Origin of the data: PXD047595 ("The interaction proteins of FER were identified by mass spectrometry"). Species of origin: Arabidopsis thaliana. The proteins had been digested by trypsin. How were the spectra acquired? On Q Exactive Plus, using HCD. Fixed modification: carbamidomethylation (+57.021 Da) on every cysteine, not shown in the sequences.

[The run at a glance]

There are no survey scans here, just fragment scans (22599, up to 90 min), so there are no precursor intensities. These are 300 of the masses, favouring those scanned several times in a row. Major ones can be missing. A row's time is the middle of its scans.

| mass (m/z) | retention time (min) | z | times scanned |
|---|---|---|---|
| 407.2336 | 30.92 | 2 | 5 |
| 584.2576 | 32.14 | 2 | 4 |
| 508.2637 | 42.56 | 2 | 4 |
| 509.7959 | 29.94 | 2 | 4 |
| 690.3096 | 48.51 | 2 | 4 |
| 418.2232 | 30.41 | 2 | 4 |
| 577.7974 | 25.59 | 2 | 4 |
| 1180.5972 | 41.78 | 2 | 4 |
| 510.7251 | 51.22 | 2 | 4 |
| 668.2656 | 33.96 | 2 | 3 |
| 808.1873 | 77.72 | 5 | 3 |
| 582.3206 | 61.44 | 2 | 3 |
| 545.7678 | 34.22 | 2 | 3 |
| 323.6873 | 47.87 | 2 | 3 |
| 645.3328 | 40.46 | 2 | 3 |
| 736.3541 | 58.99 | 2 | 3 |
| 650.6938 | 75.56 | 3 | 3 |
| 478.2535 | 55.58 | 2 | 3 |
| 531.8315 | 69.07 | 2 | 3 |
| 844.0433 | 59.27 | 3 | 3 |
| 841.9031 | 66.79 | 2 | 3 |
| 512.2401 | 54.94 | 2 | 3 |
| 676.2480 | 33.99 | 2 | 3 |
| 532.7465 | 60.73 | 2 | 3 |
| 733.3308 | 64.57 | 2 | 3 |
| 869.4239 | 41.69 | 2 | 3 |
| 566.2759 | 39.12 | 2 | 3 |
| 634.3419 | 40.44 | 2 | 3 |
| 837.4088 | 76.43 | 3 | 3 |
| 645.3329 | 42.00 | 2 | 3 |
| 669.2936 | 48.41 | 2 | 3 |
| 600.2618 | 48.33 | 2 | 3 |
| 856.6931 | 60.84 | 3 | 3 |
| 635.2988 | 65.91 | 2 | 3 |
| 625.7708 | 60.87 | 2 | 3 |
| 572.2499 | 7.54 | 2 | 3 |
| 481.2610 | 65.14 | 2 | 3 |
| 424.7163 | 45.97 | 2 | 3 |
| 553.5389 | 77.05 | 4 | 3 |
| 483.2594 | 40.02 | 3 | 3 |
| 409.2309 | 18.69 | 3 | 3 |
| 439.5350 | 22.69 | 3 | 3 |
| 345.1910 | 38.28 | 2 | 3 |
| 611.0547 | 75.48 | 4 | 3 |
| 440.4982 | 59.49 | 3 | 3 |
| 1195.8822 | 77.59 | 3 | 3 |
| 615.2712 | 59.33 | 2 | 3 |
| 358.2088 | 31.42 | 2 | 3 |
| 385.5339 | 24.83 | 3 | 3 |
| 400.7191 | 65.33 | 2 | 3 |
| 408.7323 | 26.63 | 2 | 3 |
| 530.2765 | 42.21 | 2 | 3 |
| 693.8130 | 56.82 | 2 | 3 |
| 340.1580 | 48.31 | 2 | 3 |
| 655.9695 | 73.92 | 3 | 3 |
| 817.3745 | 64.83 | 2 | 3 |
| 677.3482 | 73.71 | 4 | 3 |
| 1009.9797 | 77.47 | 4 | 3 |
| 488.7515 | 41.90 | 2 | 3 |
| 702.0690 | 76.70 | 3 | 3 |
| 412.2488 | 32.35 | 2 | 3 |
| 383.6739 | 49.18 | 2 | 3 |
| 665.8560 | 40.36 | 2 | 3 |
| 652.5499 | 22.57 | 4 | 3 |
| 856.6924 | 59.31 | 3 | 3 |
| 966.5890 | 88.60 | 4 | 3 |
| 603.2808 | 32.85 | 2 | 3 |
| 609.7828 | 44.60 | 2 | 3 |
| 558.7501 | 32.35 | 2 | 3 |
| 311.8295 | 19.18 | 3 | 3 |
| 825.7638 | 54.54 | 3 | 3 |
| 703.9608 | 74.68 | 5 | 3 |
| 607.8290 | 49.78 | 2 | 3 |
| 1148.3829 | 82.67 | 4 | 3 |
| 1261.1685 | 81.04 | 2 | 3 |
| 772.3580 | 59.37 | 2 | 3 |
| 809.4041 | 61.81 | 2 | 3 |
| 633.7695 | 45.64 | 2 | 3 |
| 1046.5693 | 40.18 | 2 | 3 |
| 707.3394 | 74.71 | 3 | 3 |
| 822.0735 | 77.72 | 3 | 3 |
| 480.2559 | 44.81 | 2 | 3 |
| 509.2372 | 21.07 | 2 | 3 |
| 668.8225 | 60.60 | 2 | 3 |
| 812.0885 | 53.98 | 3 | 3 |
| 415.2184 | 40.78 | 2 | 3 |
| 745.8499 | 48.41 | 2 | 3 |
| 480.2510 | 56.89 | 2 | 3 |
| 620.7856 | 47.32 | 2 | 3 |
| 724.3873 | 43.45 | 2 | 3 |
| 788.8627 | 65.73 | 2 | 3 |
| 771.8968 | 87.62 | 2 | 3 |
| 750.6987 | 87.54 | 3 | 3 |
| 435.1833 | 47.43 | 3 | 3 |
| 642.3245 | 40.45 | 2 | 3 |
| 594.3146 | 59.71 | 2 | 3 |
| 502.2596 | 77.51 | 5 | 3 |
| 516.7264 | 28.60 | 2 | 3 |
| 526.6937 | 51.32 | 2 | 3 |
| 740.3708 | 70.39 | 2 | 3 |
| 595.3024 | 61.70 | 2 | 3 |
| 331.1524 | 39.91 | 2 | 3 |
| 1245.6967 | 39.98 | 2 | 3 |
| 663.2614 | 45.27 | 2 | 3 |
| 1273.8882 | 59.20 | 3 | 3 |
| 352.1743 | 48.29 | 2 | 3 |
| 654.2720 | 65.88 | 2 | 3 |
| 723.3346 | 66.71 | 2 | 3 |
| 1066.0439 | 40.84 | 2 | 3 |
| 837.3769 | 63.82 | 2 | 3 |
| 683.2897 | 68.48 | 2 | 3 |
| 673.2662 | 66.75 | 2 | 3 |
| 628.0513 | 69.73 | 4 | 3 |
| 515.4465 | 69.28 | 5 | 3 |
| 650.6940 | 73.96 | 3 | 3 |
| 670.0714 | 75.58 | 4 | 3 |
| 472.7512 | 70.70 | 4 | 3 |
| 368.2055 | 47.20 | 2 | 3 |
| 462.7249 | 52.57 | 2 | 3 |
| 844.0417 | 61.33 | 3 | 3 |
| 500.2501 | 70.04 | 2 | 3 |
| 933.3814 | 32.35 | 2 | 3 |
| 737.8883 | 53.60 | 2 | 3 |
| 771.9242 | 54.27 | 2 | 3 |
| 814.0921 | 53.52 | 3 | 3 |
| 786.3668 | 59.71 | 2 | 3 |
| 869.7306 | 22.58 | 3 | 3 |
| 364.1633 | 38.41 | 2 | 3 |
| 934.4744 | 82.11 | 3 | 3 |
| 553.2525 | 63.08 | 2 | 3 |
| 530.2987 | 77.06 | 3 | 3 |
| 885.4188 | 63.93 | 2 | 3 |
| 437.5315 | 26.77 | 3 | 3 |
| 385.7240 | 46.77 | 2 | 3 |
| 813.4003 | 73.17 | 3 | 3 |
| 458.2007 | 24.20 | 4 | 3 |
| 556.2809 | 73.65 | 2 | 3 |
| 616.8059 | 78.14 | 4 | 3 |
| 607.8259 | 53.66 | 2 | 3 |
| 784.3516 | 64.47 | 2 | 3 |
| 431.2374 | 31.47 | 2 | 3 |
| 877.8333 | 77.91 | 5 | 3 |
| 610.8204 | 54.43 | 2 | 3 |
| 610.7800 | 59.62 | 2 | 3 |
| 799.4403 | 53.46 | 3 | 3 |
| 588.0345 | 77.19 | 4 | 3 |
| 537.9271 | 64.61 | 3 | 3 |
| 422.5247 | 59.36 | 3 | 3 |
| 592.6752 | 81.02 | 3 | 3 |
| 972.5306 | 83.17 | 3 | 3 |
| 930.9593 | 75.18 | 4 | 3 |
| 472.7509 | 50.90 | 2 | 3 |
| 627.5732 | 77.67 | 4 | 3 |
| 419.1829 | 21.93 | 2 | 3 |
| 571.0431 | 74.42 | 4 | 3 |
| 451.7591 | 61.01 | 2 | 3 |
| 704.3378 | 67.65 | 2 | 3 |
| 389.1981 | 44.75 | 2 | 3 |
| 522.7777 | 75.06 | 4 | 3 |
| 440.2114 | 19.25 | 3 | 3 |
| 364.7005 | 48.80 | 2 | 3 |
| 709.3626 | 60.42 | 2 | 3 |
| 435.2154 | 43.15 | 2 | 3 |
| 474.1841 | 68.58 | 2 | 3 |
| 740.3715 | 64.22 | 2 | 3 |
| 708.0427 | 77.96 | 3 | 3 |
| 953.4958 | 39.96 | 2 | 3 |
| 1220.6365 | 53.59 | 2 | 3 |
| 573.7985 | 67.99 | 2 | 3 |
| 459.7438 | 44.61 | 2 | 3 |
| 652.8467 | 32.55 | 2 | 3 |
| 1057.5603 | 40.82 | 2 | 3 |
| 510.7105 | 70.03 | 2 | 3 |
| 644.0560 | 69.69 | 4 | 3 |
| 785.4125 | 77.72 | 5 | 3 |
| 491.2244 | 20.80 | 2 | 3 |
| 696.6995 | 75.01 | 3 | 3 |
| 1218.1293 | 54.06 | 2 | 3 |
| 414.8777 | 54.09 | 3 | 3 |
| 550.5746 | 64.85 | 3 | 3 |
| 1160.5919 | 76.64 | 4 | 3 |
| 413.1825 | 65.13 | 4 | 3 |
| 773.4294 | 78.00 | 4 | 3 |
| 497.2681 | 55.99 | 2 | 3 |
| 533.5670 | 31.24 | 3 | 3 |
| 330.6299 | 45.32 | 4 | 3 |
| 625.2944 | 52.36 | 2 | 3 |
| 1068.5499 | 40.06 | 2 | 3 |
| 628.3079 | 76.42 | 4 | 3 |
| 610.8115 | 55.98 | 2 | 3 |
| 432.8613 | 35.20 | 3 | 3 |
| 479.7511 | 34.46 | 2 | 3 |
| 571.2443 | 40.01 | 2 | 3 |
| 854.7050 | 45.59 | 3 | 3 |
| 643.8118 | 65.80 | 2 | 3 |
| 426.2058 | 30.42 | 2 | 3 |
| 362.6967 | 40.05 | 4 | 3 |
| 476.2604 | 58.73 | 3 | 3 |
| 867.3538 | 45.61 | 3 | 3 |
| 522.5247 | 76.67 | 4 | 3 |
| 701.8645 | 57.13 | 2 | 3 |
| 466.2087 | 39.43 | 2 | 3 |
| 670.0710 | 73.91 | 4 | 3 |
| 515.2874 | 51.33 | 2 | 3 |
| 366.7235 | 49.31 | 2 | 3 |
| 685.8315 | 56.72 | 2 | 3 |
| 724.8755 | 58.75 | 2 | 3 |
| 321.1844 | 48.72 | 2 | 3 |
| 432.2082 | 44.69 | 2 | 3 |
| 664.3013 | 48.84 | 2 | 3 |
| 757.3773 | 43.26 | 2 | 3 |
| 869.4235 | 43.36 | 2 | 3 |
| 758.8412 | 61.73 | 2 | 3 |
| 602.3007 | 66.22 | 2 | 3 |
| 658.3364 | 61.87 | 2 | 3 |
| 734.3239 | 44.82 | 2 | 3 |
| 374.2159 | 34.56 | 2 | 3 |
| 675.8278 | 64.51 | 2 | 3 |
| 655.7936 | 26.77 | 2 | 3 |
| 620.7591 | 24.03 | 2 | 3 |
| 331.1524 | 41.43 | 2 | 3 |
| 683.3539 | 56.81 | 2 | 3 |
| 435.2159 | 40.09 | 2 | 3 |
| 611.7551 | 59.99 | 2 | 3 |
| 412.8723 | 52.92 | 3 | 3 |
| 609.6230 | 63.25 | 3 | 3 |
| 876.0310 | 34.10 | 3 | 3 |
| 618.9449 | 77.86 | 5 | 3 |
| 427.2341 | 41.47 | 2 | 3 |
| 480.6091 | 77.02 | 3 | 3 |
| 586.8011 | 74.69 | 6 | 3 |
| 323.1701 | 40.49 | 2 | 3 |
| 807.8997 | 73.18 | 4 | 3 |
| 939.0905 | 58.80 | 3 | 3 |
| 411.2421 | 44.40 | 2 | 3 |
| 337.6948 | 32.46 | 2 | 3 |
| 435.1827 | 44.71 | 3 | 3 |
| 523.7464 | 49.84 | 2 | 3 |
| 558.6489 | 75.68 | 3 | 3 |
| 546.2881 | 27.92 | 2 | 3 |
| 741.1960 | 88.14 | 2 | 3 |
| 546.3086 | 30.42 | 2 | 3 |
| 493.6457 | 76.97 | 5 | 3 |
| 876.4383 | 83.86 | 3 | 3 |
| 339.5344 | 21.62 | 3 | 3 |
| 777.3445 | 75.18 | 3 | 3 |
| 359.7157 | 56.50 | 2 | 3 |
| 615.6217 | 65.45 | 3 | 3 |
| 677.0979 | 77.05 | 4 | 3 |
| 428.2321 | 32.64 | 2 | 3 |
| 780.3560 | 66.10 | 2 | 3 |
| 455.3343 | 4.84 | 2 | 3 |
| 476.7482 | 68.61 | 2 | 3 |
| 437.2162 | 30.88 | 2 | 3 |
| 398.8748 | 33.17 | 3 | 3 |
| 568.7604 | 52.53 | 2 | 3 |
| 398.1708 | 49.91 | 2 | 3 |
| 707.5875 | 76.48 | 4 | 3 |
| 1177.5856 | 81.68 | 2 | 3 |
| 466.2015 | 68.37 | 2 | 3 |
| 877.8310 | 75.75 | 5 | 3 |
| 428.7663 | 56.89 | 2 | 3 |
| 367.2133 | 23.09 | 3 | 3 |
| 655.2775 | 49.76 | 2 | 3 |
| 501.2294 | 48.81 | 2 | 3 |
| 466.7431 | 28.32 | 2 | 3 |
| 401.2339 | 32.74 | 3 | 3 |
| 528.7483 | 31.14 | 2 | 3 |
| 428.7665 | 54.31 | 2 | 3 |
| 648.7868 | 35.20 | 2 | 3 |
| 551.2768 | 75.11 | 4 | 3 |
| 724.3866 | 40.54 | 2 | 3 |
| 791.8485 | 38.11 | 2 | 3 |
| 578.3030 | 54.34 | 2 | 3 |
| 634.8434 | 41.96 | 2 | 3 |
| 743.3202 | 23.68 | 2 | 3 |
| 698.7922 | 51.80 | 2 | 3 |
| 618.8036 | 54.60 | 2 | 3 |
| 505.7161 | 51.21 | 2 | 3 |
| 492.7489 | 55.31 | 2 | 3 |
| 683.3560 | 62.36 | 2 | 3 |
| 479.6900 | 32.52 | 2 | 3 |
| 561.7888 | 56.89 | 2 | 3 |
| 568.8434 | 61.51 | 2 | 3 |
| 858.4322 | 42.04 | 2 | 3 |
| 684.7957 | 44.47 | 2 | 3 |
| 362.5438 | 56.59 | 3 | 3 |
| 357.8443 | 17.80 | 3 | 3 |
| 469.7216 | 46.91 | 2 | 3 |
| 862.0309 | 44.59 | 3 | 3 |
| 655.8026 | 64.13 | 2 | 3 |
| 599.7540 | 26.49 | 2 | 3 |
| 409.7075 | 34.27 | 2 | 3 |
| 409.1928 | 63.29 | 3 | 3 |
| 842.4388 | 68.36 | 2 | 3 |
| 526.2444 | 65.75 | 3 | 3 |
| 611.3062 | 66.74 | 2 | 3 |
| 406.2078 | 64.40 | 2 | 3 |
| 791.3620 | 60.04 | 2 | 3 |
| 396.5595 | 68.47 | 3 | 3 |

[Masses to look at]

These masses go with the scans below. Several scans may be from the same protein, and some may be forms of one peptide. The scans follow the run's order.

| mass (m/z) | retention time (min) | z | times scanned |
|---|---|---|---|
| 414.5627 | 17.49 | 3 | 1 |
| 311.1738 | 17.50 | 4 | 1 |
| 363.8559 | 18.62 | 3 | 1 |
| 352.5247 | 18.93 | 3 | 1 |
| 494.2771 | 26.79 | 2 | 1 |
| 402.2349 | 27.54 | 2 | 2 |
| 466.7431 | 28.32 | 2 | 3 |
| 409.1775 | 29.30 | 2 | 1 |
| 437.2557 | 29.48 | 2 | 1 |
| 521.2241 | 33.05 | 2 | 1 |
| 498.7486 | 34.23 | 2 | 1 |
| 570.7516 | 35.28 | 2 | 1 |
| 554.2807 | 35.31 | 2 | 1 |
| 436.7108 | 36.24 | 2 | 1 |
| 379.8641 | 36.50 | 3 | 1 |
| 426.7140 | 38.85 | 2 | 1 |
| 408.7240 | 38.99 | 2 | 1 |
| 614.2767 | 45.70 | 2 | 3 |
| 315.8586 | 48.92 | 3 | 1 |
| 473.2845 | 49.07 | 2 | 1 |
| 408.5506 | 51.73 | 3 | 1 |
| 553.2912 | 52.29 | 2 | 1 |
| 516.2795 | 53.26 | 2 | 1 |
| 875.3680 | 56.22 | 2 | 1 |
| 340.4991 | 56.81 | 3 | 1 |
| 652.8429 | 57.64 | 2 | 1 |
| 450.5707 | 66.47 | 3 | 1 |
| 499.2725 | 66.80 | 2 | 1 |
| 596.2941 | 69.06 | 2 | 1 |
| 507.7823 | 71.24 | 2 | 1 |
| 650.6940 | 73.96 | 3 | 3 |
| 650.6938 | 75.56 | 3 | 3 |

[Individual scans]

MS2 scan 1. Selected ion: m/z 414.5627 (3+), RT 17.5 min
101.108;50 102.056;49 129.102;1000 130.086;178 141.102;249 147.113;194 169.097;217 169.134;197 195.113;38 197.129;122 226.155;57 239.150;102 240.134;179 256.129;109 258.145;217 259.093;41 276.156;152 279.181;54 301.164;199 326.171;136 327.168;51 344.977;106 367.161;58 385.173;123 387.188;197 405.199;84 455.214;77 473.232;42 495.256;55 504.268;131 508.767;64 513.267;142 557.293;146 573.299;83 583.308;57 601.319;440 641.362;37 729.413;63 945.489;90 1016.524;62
Peak labels: 129.102: y1-H2O | 601.319: y5 | 141.102: int PA-CO | 258.145: y2-H2O | 169.097: int PA | 301.164: y5²⁺ | 387.188: y3-H2O | 169.134: int PV-CO | 147.113: y1 | 130.086: y1-NH3 | 276.156: y2 | 557.293: y10²⁺ | 513.267: b5 | 326.171: int PVE | 504.268: y4 | 385.173: int PASE | 197.129: int PV | 256.129: int PAS | 945.489: y8 | 405.199: y3 | 455.214: int PVEE | 508.767: y9²⁺ | 729.413: y6 | 1016.524: y9 | 583.308: y5-H2O | 226.155: b2 | 495.256: b5-H2O | 279.181: b3-H2O | 101.108: a1 | 102.056: imm E | 259.093: int EE | 641.362: b6
Sequences that fit: {"KPASEKPVEEK": "very high"}
Protein: Histone H2B.11 (At5g59910, P40283)

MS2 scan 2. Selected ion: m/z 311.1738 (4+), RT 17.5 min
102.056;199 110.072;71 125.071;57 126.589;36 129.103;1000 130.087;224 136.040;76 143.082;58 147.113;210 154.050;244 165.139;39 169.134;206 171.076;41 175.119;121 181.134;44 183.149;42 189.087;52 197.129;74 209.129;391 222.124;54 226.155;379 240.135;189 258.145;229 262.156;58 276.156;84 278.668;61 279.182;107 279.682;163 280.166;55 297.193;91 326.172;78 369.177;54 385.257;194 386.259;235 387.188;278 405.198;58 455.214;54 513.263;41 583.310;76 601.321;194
The same neutral mass as scan 1, in a different charge state and at about the same time. Recurring here: that scan's b2, b5, y1, y2, y3 and y5.
Peak labels: 129.103: y1-H2O | 209.129: b2-NH3 | 226.155: b2 | 387.188: y3-H2O | 258.145: y2-H2O | 130.087: y1-NH3 | 147.113: y1 | 169.134: int PV-CO | 102.056: imm E | 601.321: y5 | 279.182: b3-H2O | 297.193: b3 | 276.156: y2 | 326.172: int PVE | 583.310: y5-H2O | 197.129: int PV | 405.198: y3 | 280.166: b3-NH3 | 455.214: int PVEE | 513.263: b5
Sequences that fit: {"KPASEKPVEEK": "very high"}
Protein: Histone H2B.11 (At5g59910, P40283)

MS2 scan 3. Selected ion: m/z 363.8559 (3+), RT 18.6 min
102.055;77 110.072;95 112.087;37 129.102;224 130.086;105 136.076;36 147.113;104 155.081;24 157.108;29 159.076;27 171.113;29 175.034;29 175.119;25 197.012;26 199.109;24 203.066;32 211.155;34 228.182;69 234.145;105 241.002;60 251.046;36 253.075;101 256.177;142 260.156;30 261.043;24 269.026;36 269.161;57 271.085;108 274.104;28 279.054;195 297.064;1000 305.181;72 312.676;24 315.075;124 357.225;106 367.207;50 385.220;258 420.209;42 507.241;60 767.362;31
Peak labels: 385.220: b3 | 129.102: y1-H2O | 256.177: b2 | 357.225: a3 | 234.145: y2 | 130.086: y1-NH3 | 147.113: y1 | 102.055: imm E | 305.181: y3 | 228.182: a2 | 507.241: y5 | 367.207: b3-H2O | 420.209: y4 | 112.087: imm R-NH3 | 767.362: b7-H2O | 274.104: int SDA
Sequences that fit: {"RVEPTSDASK": "very high"}
Protein: Protease Do-like 2, chloroplastic (DEGP2, O82261)

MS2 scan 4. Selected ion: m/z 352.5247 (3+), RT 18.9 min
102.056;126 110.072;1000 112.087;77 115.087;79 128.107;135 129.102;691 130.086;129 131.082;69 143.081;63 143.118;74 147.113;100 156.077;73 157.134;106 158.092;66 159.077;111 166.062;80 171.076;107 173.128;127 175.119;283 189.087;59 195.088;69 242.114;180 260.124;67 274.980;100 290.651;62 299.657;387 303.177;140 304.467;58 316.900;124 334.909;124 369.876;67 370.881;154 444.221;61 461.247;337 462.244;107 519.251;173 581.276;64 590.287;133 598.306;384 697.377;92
Peak labels: 110.072: imm H | 299.657: y5²⁺ | 598.306: y5 | 461.247: y4 | 175.119: y1 | 242.114: int TSA-H2O | 303.177: y2 | 173.128: a2 | 159.077: int SA | 171.076: int TS-H2O | 697.377: y6 | 112.087: imm R-NH3 | 195.088: int HG | 131.082: int SA-CO | 260.124: int TSA | 158.092: y1-NH3 | 581.276: y5-NH3 | 290.651: y5-H2O²⁺ | 444.221: y4-NH3 | 189.087: int TS
Sequences that fit: {"VTSAVHGTQR": "very high"}
Protein: rRNA biogenesis protein RRP5 (RRP5, F4J8K6)

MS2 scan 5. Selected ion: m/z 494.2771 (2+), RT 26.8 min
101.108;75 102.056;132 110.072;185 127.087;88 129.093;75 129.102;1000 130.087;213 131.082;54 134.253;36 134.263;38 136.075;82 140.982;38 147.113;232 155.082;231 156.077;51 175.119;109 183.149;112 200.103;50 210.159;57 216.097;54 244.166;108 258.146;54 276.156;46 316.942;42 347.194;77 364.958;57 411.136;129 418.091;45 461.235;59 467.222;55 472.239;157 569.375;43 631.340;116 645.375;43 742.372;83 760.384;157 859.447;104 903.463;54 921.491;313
Peak labels: 129.102: y1-H2O | 147.113: y1 | 130.087: y1-NH3 | 760.384: y7 | 102.056: imm E | 631.340: y6 | 859.447: y8 | 742.372: y7-H2O | 347.194: y3 | 101.108: a1 | 461.235: y4 | 210.159: b2-H2O | 258.146: y2-H2O | 276.156: y2
Sequences that fit: {"KVEGLNAEK": "very high"}
Protein: Arginine-aspartate-rich RNA binding protein-like (LUC7RL, P94088)

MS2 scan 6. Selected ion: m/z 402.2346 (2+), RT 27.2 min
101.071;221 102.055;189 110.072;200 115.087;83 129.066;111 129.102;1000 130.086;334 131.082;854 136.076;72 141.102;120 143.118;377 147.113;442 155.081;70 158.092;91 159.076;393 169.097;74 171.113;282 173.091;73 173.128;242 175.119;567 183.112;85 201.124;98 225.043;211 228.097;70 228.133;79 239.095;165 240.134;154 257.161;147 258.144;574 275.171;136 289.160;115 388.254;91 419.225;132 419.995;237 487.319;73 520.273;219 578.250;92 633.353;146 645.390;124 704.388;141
Peak labels: 129.102: y1-H2O | 258.144: y2-NH3 | 147.113: y1 | 143.118: a2 | 130.086: y1-NH3 | 171.113: b2 | 101.071: imm Q | 520.273: y5 | 257.161: y2-H2O | 633.353: y6 | 704.388: y7 | 275.171: y2 | 419.225: y4
Sequences that fit: {"VALTGSQK": "very high"}
Protein: Serine--glyoxylate aminotransferase (AGT1, Q56YA5)

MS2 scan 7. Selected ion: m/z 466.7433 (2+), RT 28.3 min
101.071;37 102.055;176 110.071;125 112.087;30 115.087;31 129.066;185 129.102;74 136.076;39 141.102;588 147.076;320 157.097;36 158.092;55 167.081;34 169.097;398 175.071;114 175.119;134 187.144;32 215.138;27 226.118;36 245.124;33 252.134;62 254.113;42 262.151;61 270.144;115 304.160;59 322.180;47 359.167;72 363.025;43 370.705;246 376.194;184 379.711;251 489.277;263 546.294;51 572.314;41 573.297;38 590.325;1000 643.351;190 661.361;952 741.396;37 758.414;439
Peak labels: 590.325: y5 | 102.055: imm E | 175.119: y1 | 304.160: y2 | 158.092: y1-NH3 | 572.314: b5 | 573.297: y5-NH3 | 101.071: a1 | 112.087: imm R-NH3
Sequences that fit: {"QVDKTGER": "low"}
Protein: Putative dynamin-related protein 4A (DRP4A, Q9ZP56), if the peptide is right

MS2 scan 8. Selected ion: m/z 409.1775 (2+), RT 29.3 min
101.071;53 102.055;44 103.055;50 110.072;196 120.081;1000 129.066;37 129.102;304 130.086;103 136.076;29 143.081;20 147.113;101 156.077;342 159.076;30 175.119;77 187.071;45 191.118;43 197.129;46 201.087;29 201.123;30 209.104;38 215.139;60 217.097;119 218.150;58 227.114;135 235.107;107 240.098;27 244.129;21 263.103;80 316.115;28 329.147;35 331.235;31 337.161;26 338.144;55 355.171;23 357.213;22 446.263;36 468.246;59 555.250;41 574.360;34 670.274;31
Peak labels: 120.081: imm F | 156.077: y1 | 110.072: imm H | 227.114: y2 | 235.107: a2 | 263.103: b2 | 338.144: y3-NH3 | 101.071: imm Q | 187.071: int DA | 102.055: imm E | 555.250: y5 | 209.104: y2-H2O | 329.147: int AEQ | 670.274: y6 | 159.076: int DA-CO | 201.087: int AE | 316.115: int DAE | 337.161: y3-H2O | 355.171: y3
Sequences that fit: {"FDAEQAH": "very high"}
Protein: L-ascorbate peroxidase 1, cytosolic (APX1, Q05431)

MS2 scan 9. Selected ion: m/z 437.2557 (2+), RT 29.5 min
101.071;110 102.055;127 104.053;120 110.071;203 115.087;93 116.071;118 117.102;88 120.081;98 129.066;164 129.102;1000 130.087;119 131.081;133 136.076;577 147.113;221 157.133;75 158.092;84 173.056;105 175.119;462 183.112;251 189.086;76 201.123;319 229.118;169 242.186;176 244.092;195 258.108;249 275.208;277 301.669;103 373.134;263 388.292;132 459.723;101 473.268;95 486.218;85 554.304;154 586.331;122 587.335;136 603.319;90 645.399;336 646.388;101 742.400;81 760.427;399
Peak labels: 129.102: y1-H2O | 760.427: y7 | 645.399: y6 | 201.123: a2 | 275.208: y2 | 373.134: int DGAE | 258.108: int GAE | 147.113: y1 | 244.092: int DGA | 229.118: b2 | 388.292: y3 | 102.055: imm E | 130.087: y1-NH3 | 486.218: b5 | 742.400: y7-H2O
Sequences that fit: {"IDGAELKK": "high", "IDQELKK": "very low"}
More than one peptide fits the precursor and some of the fragments.
Protein: Aquaporin PIP2-1 (PIP2-1, P43286)

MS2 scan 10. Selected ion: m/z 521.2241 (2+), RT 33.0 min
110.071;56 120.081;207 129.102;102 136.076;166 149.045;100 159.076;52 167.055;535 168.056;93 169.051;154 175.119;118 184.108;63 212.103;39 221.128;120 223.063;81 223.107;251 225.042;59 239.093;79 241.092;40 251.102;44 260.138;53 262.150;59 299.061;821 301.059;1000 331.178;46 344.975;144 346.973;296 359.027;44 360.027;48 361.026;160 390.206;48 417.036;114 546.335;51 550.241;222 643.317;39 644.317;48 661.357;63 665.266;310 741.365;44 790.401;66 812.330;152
Peak labels: 665.266: y5 | 550.241: y4 | 120.081: imm F | 812.330: y6 | 175.119: y1 | 262.150: y2 | 390.206: y3 | 212.103: b3-H2O
Sequences that fit: {"AGTFDCQSR": "very high"}
Protein: L-ascorbate peroxidase 1, cytosolic (APX1, Q05431)

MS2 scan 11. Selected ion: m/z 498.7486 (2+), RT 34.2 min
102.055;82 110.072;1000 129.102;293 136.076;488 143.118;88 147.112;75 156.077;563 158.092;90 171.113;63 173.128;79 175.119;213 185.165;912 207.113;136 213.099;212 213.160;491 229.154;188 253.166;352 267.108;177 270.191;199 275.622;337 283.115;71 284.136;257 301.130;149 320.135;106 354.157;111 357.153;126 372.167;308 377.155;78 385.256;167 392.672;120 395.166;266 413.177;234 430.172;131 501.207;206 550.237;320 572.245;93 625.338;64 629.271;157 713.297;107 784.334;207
Peak labels: 110.072: imm H | 185.165: a2 | 156.077: y1 | 213.160: b2 | 136.076: imm Y | 275.622: y5²⁺ | 550.237: y5 | 372.167: int AYH | 395.166: y4-H2O | 284.136: y3 | 413.177: y4 | 213.099: y2 | 784.334: y7 | 501.207: int AYHE | 267.108: int HE | 301.130: int YH | 430.172: int YHE | 357.153: y6²⁺ | 392.672: y7²⁺ | 713.297: y6 | 143.118: int VA-CO | 102.055: imm E | 171.113: int VA
Sequences that fit: {"LVAYHEAGH": "very high"}
Protein: ATP-dependent zinc metalloprotease FTSH 5, chloroplastic (FTSH5, Q9FH02) (or a close relative)

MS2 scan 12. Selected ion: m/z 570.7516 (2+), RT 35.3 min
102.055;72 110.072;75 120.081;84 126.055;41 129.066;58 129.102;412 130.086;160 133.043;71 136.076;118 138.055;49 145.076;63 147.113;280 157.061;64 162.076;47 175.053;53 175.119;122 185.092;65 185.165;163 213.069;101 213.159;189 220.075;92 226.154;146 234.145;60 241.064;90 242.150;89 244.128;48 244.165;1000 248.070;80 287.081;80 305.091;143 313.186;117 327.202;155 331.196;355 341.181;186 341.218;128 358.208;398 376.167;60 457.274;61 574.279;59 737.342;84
Peak labels: 129.102: y1-H2O | 331.196: y3 | 147.113: y1 | 130.086: y1-NH3 | 305.091: b3 | 136.076: imm Y | 313.186: y3-H2O | 220.075: a2 | 737.342: y7 | 248.070: b2 | 287.081: b3-H2O | 133.043: a1 | 234.145: y2 | 574.279: y6 | 244.128: int SGV
Sequences that fit: {"CSGVYAGDPSK": "very high"}
Protein: Protoporphyrinogen oxidase 1, chloroplastic (PPOX1, P55826)

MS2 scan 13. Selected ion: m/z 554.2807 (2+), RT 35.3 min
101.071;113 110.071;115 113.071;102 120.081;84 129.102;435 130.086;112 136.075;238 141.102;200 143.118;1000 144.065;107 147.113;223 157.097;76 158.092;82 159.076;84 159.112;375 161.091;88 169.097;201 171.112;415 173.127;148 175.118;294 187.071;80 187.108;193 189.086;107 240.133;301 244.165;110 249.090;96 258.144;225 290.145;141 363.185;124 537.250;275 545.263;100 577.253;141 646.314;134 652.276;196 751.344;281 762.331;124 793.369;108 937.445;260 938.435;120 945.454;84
Peak labels: 143.118: a2 | 129.102: y1-H2O | 171.112: b2 | 159.112: int VS-CO | 240.133: b3-H2O | 751.344: y7 | 537.250: y5 | 937.445: y9 | 258.144: b3 | 147.113: y1 | 169.097: int VS-H2O | 652.276: y6 | 187.108: int VS | 363.185: y3 | 130.086: y1-NH3
Sequences that fit: {"AVSVVDSSSEK": "very high"}
Protein: Molybdopterin biosynthesis protein CNX1 (CNX1, Q39054)

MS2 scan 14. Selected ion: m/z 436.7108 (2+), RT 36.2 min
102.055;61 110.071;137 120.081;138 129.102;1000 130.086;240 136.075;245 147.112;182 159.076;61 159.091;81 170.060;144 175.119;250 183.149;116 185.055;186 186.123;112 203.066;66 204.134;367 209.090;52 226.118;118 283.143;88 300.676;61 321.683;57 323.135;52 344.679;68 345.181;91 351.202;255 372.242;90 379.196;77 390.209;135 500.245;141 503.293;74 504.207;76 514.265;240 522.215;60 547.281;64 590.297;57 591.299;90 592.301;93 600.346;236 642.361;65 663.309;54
Peak labels: 129.102: y1-H2O | 204.134: y2 | 351.202: y3 | 136.075: imm Y | 514.265: y4 | 130.086: y1-NH3 | 147.112: y1 | 120.081: imm F | 186.123: y2-H2O | 379.196: y6²⁺ | 504.207: b4-H2O | 203.066: a2 | 642.361: y5 | 522.215: b4 | 321.683: y5²⁺
Sequences that fit: {"DDKYFGK": "very high"}
Protein: Large ribosomal subunit protein eL6x (RPL6C, Q9C9C5) (or a close relative)

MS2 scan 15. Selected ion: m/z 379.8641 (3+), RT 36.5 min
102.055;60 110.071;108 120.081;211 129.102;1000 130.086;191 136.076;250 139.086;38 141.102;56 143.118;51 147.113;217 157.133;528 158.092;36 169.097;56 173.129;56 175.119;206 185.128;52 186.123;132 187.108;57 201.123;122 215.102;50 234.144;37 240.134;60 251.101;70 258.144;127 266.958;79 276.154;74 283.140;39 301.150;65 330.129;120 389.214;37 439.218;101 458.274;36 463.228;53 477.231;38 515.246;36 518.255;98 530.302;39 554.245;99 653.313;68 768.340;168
Peak labels: 129.102: y1-H2O | 157.133: a2 | 136.076: imm Y | 147.113: y1 | 130.086: y1-NH3 | 768.340: y6 | 258.144: y2-H2O | 330.129: int DVD | 439.218: y3 | 554.245: y4 | 276.154: y2 | 653.313: y5 | 301.150: int GKD | 102.055: imm E | 185.128: b2 | 477.231: y8²⁺
Sequences that fit: {"AIGKDVDYEK": "very high"}
Protein: ATP-dependent zinc metalloprotease FTSH 5, chloroplastic (FTSH5, Q9FH02)

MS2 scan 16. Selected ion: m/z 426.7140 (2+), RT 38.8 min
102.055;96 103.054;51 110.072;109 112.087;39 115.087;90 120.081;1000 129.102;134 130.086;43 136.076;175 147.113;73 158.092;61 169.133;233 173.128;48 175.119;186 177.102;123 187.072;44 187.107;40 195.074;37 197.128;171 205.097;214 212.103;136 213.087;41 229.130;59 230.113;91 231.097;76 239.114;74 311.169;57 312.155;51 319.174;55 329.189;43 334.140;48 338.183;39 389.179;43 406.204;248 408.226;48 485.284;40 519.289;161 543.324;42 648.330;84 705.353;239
Peak labels: 120.081: imm F | 406.204: y4 | 705.353: y7 | 205.097: b2 | 175.119: y1 | 519.289: y5 | 177.102: a2 | 102.055: imm E | 648.330: y6 | 158.092: y1-NH3 | 319.174: y3 | 334.140: b3 | 187.072: int GE | 389.179: y4-NH3 | 112.087: imm R-NH3
Sequences that fit: {"FGEISGSR": "very high"}
Protein: ATP synthase protein YMF19 (YMF19, P93303)

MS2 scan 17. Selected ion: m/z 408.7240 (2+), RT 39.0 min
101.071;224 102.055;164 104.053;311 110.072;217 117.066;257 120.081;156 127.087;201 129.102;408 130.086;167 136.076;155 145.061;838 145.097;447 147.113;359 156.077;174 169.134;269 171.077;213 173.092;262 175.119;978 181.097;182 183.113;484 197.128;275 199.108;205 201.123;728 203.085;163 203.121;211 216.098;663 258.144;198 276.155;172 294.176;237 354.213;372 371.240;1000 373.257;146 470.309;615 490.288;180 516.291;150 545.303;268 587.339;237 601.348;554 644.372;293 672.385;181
Peak labels: 371.240: y3 | 175.119: y1 | 145.061: b2 | 216.098: b3 | 470.309: y4 | 601.348: y5 | 354.213: y3-NH3 | 104.053: imm M | 197.128: int VP | 169.134: int VP-CO | 117.066: a2 | 672.385: y6 | 203.085: int AM
Sequences that fit: {"SGAMVPVR": "very high"}
Protein: S-adenosylmethionine synthase 4 (METK4, Q9LUT2)

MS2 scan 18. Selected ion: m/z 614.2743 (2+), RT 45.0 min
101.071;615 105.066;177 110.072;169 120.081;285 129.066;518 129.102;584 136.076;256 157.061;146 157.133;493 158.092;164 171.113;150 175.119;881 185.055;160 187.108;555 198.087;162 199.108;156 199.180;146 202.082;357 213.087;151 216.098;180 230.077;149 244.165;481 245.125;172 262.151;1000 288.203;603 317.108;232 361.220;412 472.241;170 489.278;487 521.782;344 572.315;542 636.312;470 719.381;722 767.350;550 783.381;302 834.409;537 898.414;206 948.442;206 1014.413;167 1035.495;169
Peak labels: 262.151: y2 | 175.119: y1 | 719.381: y6-CH4SO | 101.071: a2 | 187.108: int VS | 572.315: y5-CH4SO | 834.409: y7-CH4SO | 129.066: b2 | 489.278: y4 | 636.312: y5 | 361.220: y3 | 202.082: int SN | 783.381: y6 | 120.081: imm F | 317.108: int SND | 898.414: y7 | 216.098: b3 | 245.125: y2-NH3 | 158.092: y1-NH3 | 198.087: b3-H2O | 230.077: int ND
Sequences that fit: {"GASNDFM[Oxidation]QVSR": "very high"}
Protein: ATP-dependent zinc metalloprotease FTSH 5, chloroplastic (FTSH5, Q9FH02) (or a close relative)

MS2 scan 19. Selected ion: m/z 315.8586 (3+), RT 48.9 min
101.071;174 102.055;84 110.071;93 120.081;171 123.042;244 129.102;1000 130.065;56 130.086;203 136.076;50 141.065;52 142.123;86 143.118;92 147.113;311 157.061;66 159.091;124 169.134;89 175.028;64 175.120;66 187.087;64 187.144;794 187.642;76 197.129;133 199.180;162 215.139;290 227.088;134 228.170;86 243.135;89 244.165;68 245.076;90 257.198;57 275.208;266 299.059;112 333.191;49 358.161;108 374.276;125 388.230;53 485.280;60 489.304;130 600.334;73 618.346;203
Peak labels: 129.102: y1-H2O | 187.144: a2 | 147.113: y1 | 215.139: b2 | 275.208: y2 | 618.346: y5 | 130.086: y1-NH3 | 197.129: b2-H2O | 489.304: y4 | 374.276: y3 | 358.161: int LED | 245.076: int ED | 243.135: int LE | 228.170: int VK | 102.055: imm E | 187.642: y3²⁺ | 600.334: y5-H2O | 257.198: y2-H2O
Sequences that fit: {"TLLEDVKK": "very high"}
Protein: Serine--glyoxylate aminotransferase (AGT1, Q56YA5)

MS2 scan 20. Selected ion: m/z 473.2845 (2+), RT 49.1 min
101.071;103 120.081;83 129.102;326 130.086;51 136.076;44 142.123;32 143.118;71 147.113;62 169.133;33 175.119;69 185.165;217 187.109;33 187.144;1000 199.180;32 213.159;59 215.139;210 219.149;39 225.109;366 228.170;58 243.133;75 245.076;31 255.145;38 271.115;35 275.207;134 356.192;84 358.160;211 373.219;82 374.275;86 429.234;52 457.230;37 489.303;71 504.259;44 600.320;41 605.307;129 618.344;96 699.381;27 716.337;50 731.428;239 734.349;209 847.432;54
The same neutral mass as scan 19, at another charge and at about the same time. The peaks in common include that scan's b2, y1, y2, y3, y4 and y5.
Peak labels: 187.144: a2 | 129.102: y1-H2O | 731.428: y6 | 358.160: int LED | 215.139: b2 | 275.207: y2 | 618.344: y5 | 374.275: y3 | 243.133: int LE | 489.303: y4 | 147.113: y1 | 228.170: int VK | 130.086: y1-NH3 | 457.230: int LEDV | 245.076: int ED
Sequences that fit: {"TLLEDVKK": "very high"}
Protein: Serine--glyoxylate aminotransferase (AGT1, Q56YA5)

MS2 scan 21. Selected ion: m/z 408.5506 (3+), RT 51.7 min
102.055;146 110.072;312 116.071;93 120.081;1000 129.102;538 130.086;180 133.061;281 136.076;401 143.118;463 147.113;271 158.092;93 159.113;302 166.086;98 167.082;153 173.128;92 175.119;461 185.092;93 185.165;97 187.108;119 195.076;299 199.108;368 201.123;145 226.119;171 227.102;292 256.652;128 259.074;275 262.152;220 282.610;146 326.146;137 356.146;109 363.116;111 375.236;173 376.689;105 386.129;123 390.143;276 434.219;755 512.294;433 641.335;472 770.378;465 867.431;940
Peak labels: 867.431: y7 | 434.219: y7²⁺ | 641.335: y5 | 770.378: y6 | 175.119: y1 | 512.294: y4 | 199.108: int PE-CO | 110.072: imm H | 159.113: a2 | 227.102: int PE | 262.152: y2 | 375.236: y3 | 226.119: b3-H2O | 102.055: imm E | 201.123: int LS | 256.652: y4²⁺ | 187.108: b2 | 356.146: int PEE | 376.689: y6-H2O²⁺ | 158.092: y1-NH3 | 173.128: int LS-CO
Sequences that fit: {"VSGIPEEHLSR": "very high"}
Protein: NADH dehydrogenase [ubiquinone] iron-sulfur protein 4, mitochondrial (FRO1, Q9FJW4)

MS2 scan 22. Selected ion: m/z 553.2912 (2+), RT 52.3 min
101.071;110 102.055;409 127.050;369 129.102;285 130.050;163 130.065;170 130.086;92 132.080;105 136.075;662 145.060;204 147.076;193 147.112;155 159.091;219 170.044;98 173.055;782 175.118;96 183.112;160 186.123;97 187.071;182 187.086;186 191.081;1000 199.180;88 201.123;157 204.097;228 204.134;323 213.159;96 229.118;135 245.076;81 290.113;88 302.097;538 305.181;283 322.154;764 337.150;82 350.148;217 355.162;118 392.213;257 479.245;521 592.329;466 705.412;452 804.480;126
Peak labels: 173.055: b2 | 302.097: b3 | 479.245: y5 | 592.329: y6 | 705.412: y7 | 102.055: imm E | 204.134: y2 | 129.102: y1-H2O | 305.181: y3 | 392.213: y4 | 145.060: a2 | 147.112: y1 | 804.480: y8 | 186.123: y2-H2O | 130.086: y1-NH3
Sequences that fit: {"GDEVLLSSTGK": "very high"}
Protein: Cytochrome b5 isoform E (CYTB5-E, Q42342)

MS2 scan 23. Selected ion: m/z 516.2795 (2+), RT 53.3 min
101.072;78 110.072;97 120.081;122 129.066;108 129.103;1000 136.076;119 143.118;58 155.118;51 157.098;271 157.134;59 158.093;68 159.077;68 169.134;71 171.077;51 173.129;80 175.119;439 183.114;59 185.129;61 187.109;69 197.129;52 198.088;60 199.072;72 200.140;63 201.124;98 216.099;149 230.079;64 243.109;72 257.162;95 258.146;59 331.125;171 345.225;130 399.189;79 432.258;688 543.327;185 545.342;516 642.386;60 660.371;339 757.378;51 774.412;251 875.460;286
Peak labels: 129.103: a2 | 432.258: y4 | 545.342: y5 | 175.119: y1 | 660.371: y6 | 875.460: y8 | 157.098: b2 | 774.412: y7 | 331.125: int TND | 216.099: int TN | 345.225: y3 | 201.124: int VT | 257.162: y2-NH3 | 173.129: int VT-CO | 158.093: y1-NH3 | 159.077: int SA | 230.079: int ND | 198.088: int TN-H2O | 183.114: int VT-H2O | 258.146: b3
Sequences that fit: {"GVTNDISAVR": "very high"}
Protein: Serine--glyoxylate aminotransferase (AGT1, Q56YA5)

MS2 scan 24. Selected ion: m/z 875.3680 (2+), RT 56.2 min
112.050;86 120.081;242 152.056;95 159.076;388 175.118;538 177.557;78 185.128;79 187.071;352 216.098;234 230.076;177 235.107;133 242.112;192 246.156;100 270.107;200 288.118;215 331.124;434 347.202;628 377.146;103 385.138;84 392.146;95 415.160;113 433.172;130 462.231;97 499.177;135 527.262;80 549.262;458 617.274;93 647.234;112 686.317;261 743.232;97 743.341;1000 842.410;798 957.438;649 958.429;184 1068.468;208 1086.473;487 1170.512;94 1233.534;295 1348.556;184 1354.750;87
Peak labels: 743.341: y7 | 842.410: y8 | 957.438: y9 | 347.202: y3 | 175.118: y1 | 1086.473: y10 | 549.262: y5 | 331.124: int TND | 159.076: a2 | 187.071: b2 | 1233.534: y11 | 686.317: y6 | 120.081: imm F | 216.098: int TN | 288.118: b3 | 1068.468: y10-H2O | 270.107: b3-H2O | 230.076: int ND | 499.177: b5-H2O | 647.234: b6-NH3 | 377.146: int NDF | 246.156: y2 | 462.231: y4 | 392.146: int DFE | 617.274: y11²⁺ | 385.138: b4-NH3
Sequences that fit: {"DATNDFEDVGHSDTAR": "very high"}
Protein: Cytochrome b5 isoform E (CYTB5-E, Q42342)

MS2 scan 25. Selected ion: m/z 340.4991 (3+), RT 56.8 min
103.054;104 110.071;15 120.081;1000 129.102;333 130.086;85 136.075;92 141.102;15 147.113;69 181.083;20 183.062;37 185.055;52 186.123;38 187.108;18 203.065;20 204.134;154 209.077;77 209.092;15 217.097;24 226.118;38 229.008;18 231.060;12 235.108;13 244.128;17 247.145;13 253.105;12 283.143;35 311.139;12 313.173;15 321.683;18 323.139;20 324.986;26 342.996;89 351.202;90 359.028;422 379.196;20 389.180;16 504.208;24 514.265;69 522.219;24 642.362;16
Relative to scan 14, the neutral mass is about 147.07 Da heavier. Shared peaks include that scan's y1, y2, y3, y4, y5, y5²⁺ and y6²⁺.
Peak labels: 120.081: imm F | 129.102: y1-H2O | 204.134: y2 | 136.075: imm Y | 351.202: y3 | 130.086: y1-NH3 | 514.265: y4 | 147.113: y1 | 186.123: y2-H2O | 283.143: int YF-CO | 522.219: int DDKY | 203.065: int DD-CO | 379.196: y6²⁺ | 321.683: y5²⁺ | 187.108: y2-NH3 | 244.128: int DK | 642.362: y5 | 313.173: y5-NH3²⁺ | 235.108: a2 | 311.139: int YF | 231.060: int DD
Sequences that fit: {"FDDKYFGK": "very high"}
Protein: Large ribosomal subunit protein eL6x (RPL6C, Q9C9C5) (or a close relative)

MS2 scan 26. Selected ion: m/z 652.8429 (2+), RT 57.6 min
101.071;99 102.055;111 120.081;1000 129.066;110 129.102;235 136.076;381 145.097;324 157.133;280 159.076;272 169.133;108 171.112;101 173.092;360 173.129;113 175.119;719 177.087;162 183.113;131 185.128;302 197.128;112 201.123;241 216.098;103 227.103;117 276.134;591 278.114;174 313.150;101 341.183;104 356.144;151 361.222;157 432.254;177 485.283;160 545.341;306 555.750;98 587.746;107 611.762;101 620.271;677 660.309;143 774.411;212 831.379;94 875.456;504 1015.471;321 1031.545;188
Relative to scan 23, the neutral mass is about 273.13 Da heavier. Recurring here: that scan's y1, y4, y5, y7 and y8.
Peak labels: 175.119: y1 | 875.456: y8 | 173.092: b2 | 145.097: a2 | 545.341: y5 | 774.411: y7 | 1031.545: y10 | 432.254: y4 | 313.150: b4-H2O
Sequences that fit: {"TATGVTNDISAVR": "very high"}
Protein: Serine--glyoxylate aminotransferase (AGT1, Q56YA5)

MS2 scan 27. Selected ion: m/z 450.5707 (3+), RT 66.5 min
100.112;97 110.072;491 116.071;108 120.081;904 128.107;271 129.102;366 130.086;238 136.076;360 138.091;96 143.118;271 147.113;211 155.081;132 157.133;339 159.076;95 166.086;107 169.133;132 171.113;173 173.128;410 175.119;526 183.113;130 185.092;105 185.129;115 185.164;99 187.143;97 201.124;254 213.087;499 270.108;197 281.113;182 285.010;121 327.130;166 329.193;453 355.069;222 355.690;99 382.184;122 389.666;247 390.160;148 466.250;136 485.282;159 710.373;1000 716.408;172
Peak labels: 710.373: y6 | 120.081: imm F | 175.119: y1 | 213.087: int PD | 110.072: imm H | 329.193: y3 | 173.128: a2 | 201.124: b2 | 270.108: int GPD | 327.130: int GGPD | 466.250: y4 | 155.081: int GP | 183.113: b2-H2O | 382.184: int PFH | 185.092: int PD-CO | 355.690: y6²⁺ | 159.076: int TG
Sequences that fit: {"VTGGPDIPFHPGR": "moderate"}
Protein: L-ascorbate peroxidase 1, cytosolic (APX1, Q05431), if the peptide is right

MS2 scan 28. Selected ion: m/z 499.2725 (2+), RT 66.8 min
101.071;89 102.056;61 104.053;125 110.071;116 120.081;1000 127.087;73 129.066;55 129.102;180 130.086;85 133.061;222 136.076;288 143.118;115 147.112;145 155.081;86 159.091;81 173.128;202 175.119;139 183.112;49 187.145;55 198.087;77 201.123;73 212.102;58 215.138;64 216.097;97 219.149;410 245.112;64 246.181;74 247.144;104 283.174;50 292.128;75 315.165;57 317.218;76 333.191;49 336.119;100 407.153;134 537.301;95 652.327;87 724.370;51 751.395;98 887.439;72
Peak labels: 120.081: imm F | 219.149: a2 | 136.076: imm Y | 129.102: y1-H2O | 147.112: y1 | 407.153: int DGYA | 247.144: b2 | 336.119: int DGY | 751.395: y7 | 537.301: y5 | 652.327: y6 | 130.086: y1-NH3 | 317.218: y3 | 292.128: int GYA | 246.181: y2
Sequences that fit: {"VFVDGYAVK": "very high"}
Protein: NADH dehydrogenase [ubiquinone] iron-sulfur protein 1, mitochondrial (EMB1467, Q9FGI6)

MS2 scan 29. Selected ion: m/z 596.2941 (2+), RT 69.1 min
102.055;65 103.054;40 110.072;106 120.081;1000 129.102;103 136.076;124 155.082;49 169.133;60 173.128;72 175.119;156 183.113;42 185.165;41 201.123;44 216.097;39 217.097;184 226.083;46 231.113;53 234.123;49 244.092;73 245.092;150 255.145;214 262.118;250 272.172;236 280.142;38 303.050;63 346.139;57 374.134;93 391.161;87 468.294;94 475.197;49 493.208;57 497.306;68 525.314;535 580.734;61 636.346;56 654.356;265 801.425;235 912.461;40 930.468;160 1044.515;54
Peak labels: 120.081: imm F | 525.314: y5 | 654.356: y6 | 262.118: b2 | 272.172: y2 | 801.425: y7 | 255.145: y2-NH3 | 930.468: y8 | 175.119: y1 | 245.092: b2-NH3 | 468.294: y4 | 374.134: b3-NH3 | 391.161: b3 | 244.092: int NE | 102.055: imm E | 636.346: y6-H2O | 1044.515: y9 | 234.123: a2 | 155.082: int GP | 226.083: int NE-H2O | 912.461: y8-H2O | 216.097: int NE-CO
Sequences that fit: {"FNEFEGPVPR": "very high"}
Protein: Leucine-rich repeat extensin-like protein 5 (LRX5, Q9SN46)

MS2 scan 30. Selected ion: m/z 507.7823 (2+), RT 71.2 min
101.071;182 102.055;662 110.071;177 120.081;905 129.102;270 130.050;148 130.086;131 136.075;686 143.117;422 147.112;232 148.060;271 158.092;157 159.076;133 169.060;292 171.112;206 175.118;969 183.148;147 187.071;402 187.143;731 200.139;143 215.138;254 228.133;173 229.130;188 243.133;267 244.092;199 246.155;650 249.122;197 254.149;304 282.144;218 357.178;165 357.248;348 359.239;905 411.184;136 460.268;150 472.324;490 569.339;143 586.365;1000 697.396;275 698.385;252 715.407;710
Peak labels: 586.365: y5 | 175.118: y1 | 359.239: y3 | 715.407: y6 | 102.055: a1 | 246.155: y2 | 472.324: y4 | 143.117: int GL-CO | 187.071: b2 | 169.060: b2-H2O | 697.396: y6-H2O | 243.133: int LE | 215.138: int LE-CO | 698.385: y6-NH3 | 282.144: b3-H2O | 171.112: int GL | 244.092: int EN | 229.130: y2-NH3 | 228.133: int NI | 357.178: int LEN | 158.092: y1-NH3 | 200.139: int NI-CO | 569.339: y5-NH3 | 411.184: b4-H2O | 159.076: a2
Sequences that fit: {"EGLENIIAR": "very high"}
Protein: Serine--glyoxylate aminotransferase (AGT1, Q56YA5)

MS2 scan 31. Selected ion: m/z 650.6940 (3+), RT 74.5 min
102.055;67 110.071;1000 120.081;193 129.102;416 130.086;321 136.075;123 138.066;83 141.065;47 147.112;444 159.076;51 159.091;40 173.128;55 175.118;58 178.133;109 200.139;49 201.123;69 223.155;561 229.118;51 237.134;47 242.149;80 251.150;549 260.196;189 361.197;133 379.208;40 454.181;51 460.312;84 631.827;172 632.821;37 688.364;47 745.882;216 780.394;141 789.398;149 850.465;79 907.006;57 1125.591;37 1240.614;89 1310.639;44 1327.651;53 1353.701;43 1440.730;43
Peak labels: 110.071: imm H | 223.155: a2 | 251.150: b2 | 147.112: y1 | 129.102: y1-H2O | 130.086: y1-NH3 | 260.196: y2 | 789.398: b14²⁺ | 780.394: b14-H2O²⁺ | 361.197: b3-H2O | 242.149: int LQ | 850.465: y15²⁺ | 201.123: int LD-CO | 102.055: imm E | 907.006: y16²⁺ | 229.118: int LD | 379.208: b3
Sequences that fit: {"HLQLAVRGDEELDTLIK": "high"}
Protein: a variant or close relative of Histone H2A variant 1 (H2AV, O23628)

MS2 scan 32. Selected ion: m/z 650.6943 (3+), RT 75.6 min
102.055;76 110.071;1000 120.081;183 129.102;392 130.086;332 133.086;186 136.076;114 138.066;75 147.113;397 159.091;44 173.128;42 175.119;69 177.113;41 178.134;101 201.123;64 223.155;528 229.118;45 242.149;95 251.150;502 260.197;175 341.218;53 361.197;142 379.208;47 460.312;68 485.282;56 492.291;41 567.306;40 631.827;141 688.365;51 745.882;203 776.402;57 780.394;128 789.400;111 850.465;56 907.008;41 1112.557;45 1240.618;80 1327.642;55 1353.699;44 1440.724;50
The same precursor as scan 31. Recurring here: scan 31's b2, b3, b14²⁺, y1, y2, y15²⁺ and y16²⁺.
Peak labels: 110.071: imm H | 223.155: a2 | 251.150: b2 | 147.113: y1 | 129.102: y1-H2O | 130.086: y1-NH3 | 260.197: y2 | 361.197: b3-H2O | 780.394: b14-H2O²⁺ | 789.400: b14²⁺ | 242.149: int LQ | 102.055: imm E | 201.123: int LD-CO | 850.465: y15²⁺ | 379.208: b3 | 229.118: int LD | 492.291: b4 | 907.008: y16²⁺
Sequences that fit: {"HLQLAVRGDEELDTLIK": "high"}
Protein: a variant or close relative of Histone H2A variant 1 (H2AV, O23628)

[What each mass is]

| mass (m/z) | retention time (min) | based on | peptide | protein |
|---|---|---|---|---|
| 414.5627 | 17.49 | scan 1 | KPASEKPVEEK | At5g59910 |
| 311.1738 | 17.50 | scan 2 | KPASEKPVEEK | At5g59910 |
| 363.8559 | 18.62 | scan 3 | RVEPTSDASK | DEGP2 |
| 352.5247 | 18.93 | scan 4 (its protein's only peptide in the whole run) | VTSAVHGTQR | RRP5 (rests on one peptide) |
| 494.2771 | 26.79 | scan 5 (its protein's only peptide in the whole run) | KVEGLNAEK | LUC7RL (rests on one peptide) |
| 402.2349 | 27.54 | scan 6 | VALTGSQK | AGT1 |
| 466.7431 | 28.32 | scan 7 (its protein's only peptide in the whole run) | QVDKTGER (uncertain) | DRP4A, if the peptide is right (rests on one peptide) |
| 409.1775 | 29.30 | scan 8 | FDAEQAH | APX1 |
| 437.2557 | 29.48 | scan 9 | IDGAELKK | PIP2-1 |
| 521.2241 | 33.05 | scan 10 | AGTFDCQSR | APX1 |
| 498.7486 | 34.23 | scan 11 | LVAYHEAGH | FTSH5 (or a close relative) |
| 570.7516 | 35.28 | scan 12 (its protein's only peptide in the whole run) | CSGVYAGDPSK | PPOX1 (rests on one peptide) |
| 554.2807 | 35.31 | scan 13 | AVSVVDSSSEK | CNX1 |
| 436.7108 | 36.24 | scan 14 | DDKYFGK | RPL6C (or a close relative) |
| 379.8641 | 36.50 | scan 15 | AIGKDVDYEK | FTSH5 |
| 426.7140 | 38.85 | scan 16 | FGEISGSR | YMF19 |
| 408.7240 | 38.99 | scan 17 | SGAMVPVR | METK4 |
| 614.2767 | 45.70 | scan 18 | GASNDFM[Oxidation]QVSR | FTSH5 (or a close relative) |
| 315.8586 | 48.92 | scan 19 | TLLEDVKK | AGT1 |
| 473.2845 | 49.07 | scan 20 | TLLEDVKK | AGT1 |
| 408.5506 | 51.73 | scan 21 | VSGIPEEHLSR | FRO1 |
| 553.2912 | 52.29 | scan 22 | GDEVLLSSTGK | CYTB5-E |
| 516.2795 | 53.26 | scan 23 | GVTNDISAVR | AGT1 |
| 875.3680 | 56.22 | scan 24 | DATNDFEDVGHSDTAR | CYTB5-E |
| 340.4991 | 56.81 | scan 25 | FDDKYFGK | RPL6C (or a close relative) |
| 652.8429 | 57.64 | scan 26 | TATGVTNDISAVR | AGT1 |
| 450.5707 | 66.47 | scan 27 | VTGGPDIPFHPGR (uncertain) | APX1, if the peptide is right |
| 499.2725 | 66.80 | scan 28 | VFVDGYAVK | EMB1467 |
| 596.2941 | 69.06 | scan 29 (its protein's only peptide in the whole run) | FNEFEGPVPR | LRX5 (rests on one peptide) |
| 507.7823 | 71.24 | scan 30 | EGLENIIAR | AGT1 |
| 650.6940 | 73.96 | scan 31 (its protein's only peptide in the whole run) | HLQLAVRGDEELDTLIK | a variant or close relative of H2AV (rests on one peptide) |
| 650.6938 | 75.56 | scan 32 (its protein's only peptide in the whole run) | HLQLAVRGDEELDTLIK | a variant or close relative of H2AV (rests on one peptide) |

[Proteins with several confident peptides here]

- Scans 6, 19, 20, 23, 26 and 30: 5 peptides of Serine--glyoxylate aminotransferase (AGT1, Q56YA5). These scans cover residues 46-53, 148-160, 194-201 and 269-277 of its 401 residues.
- Scans 8 and 10: 2 peptides of L-ascorbate peroxidase 1, cytosolic (APX1, Q05431). These scans cover residues 44-52 and 62-68 of its 250 residues. Scan 27 may belong here too.
- Scans 11, 15 and 18: 3 peptides of ATP-dependent zinc metalloprotease FTSH 5, chloroplastic (FTSH5, Q9FH02). These scans cover residues 437-446, 508-516 and 589-599 of its 704 residues. 2 of the peptides could also come from a close relative.
- Scans 14 and 25: 2 peptides of Large ribosomal subunit protein eL6x (RPL6C, Q9C9C5). These scans cover residues 156-163 of its 233 residues. Each could also come from a close relative.
- Scans 22 and 24: 2 peptides of Cytochrome b5 isoform E (CYTB5-E, Q42342). These scans cover residues 43-69 of its 134 residues.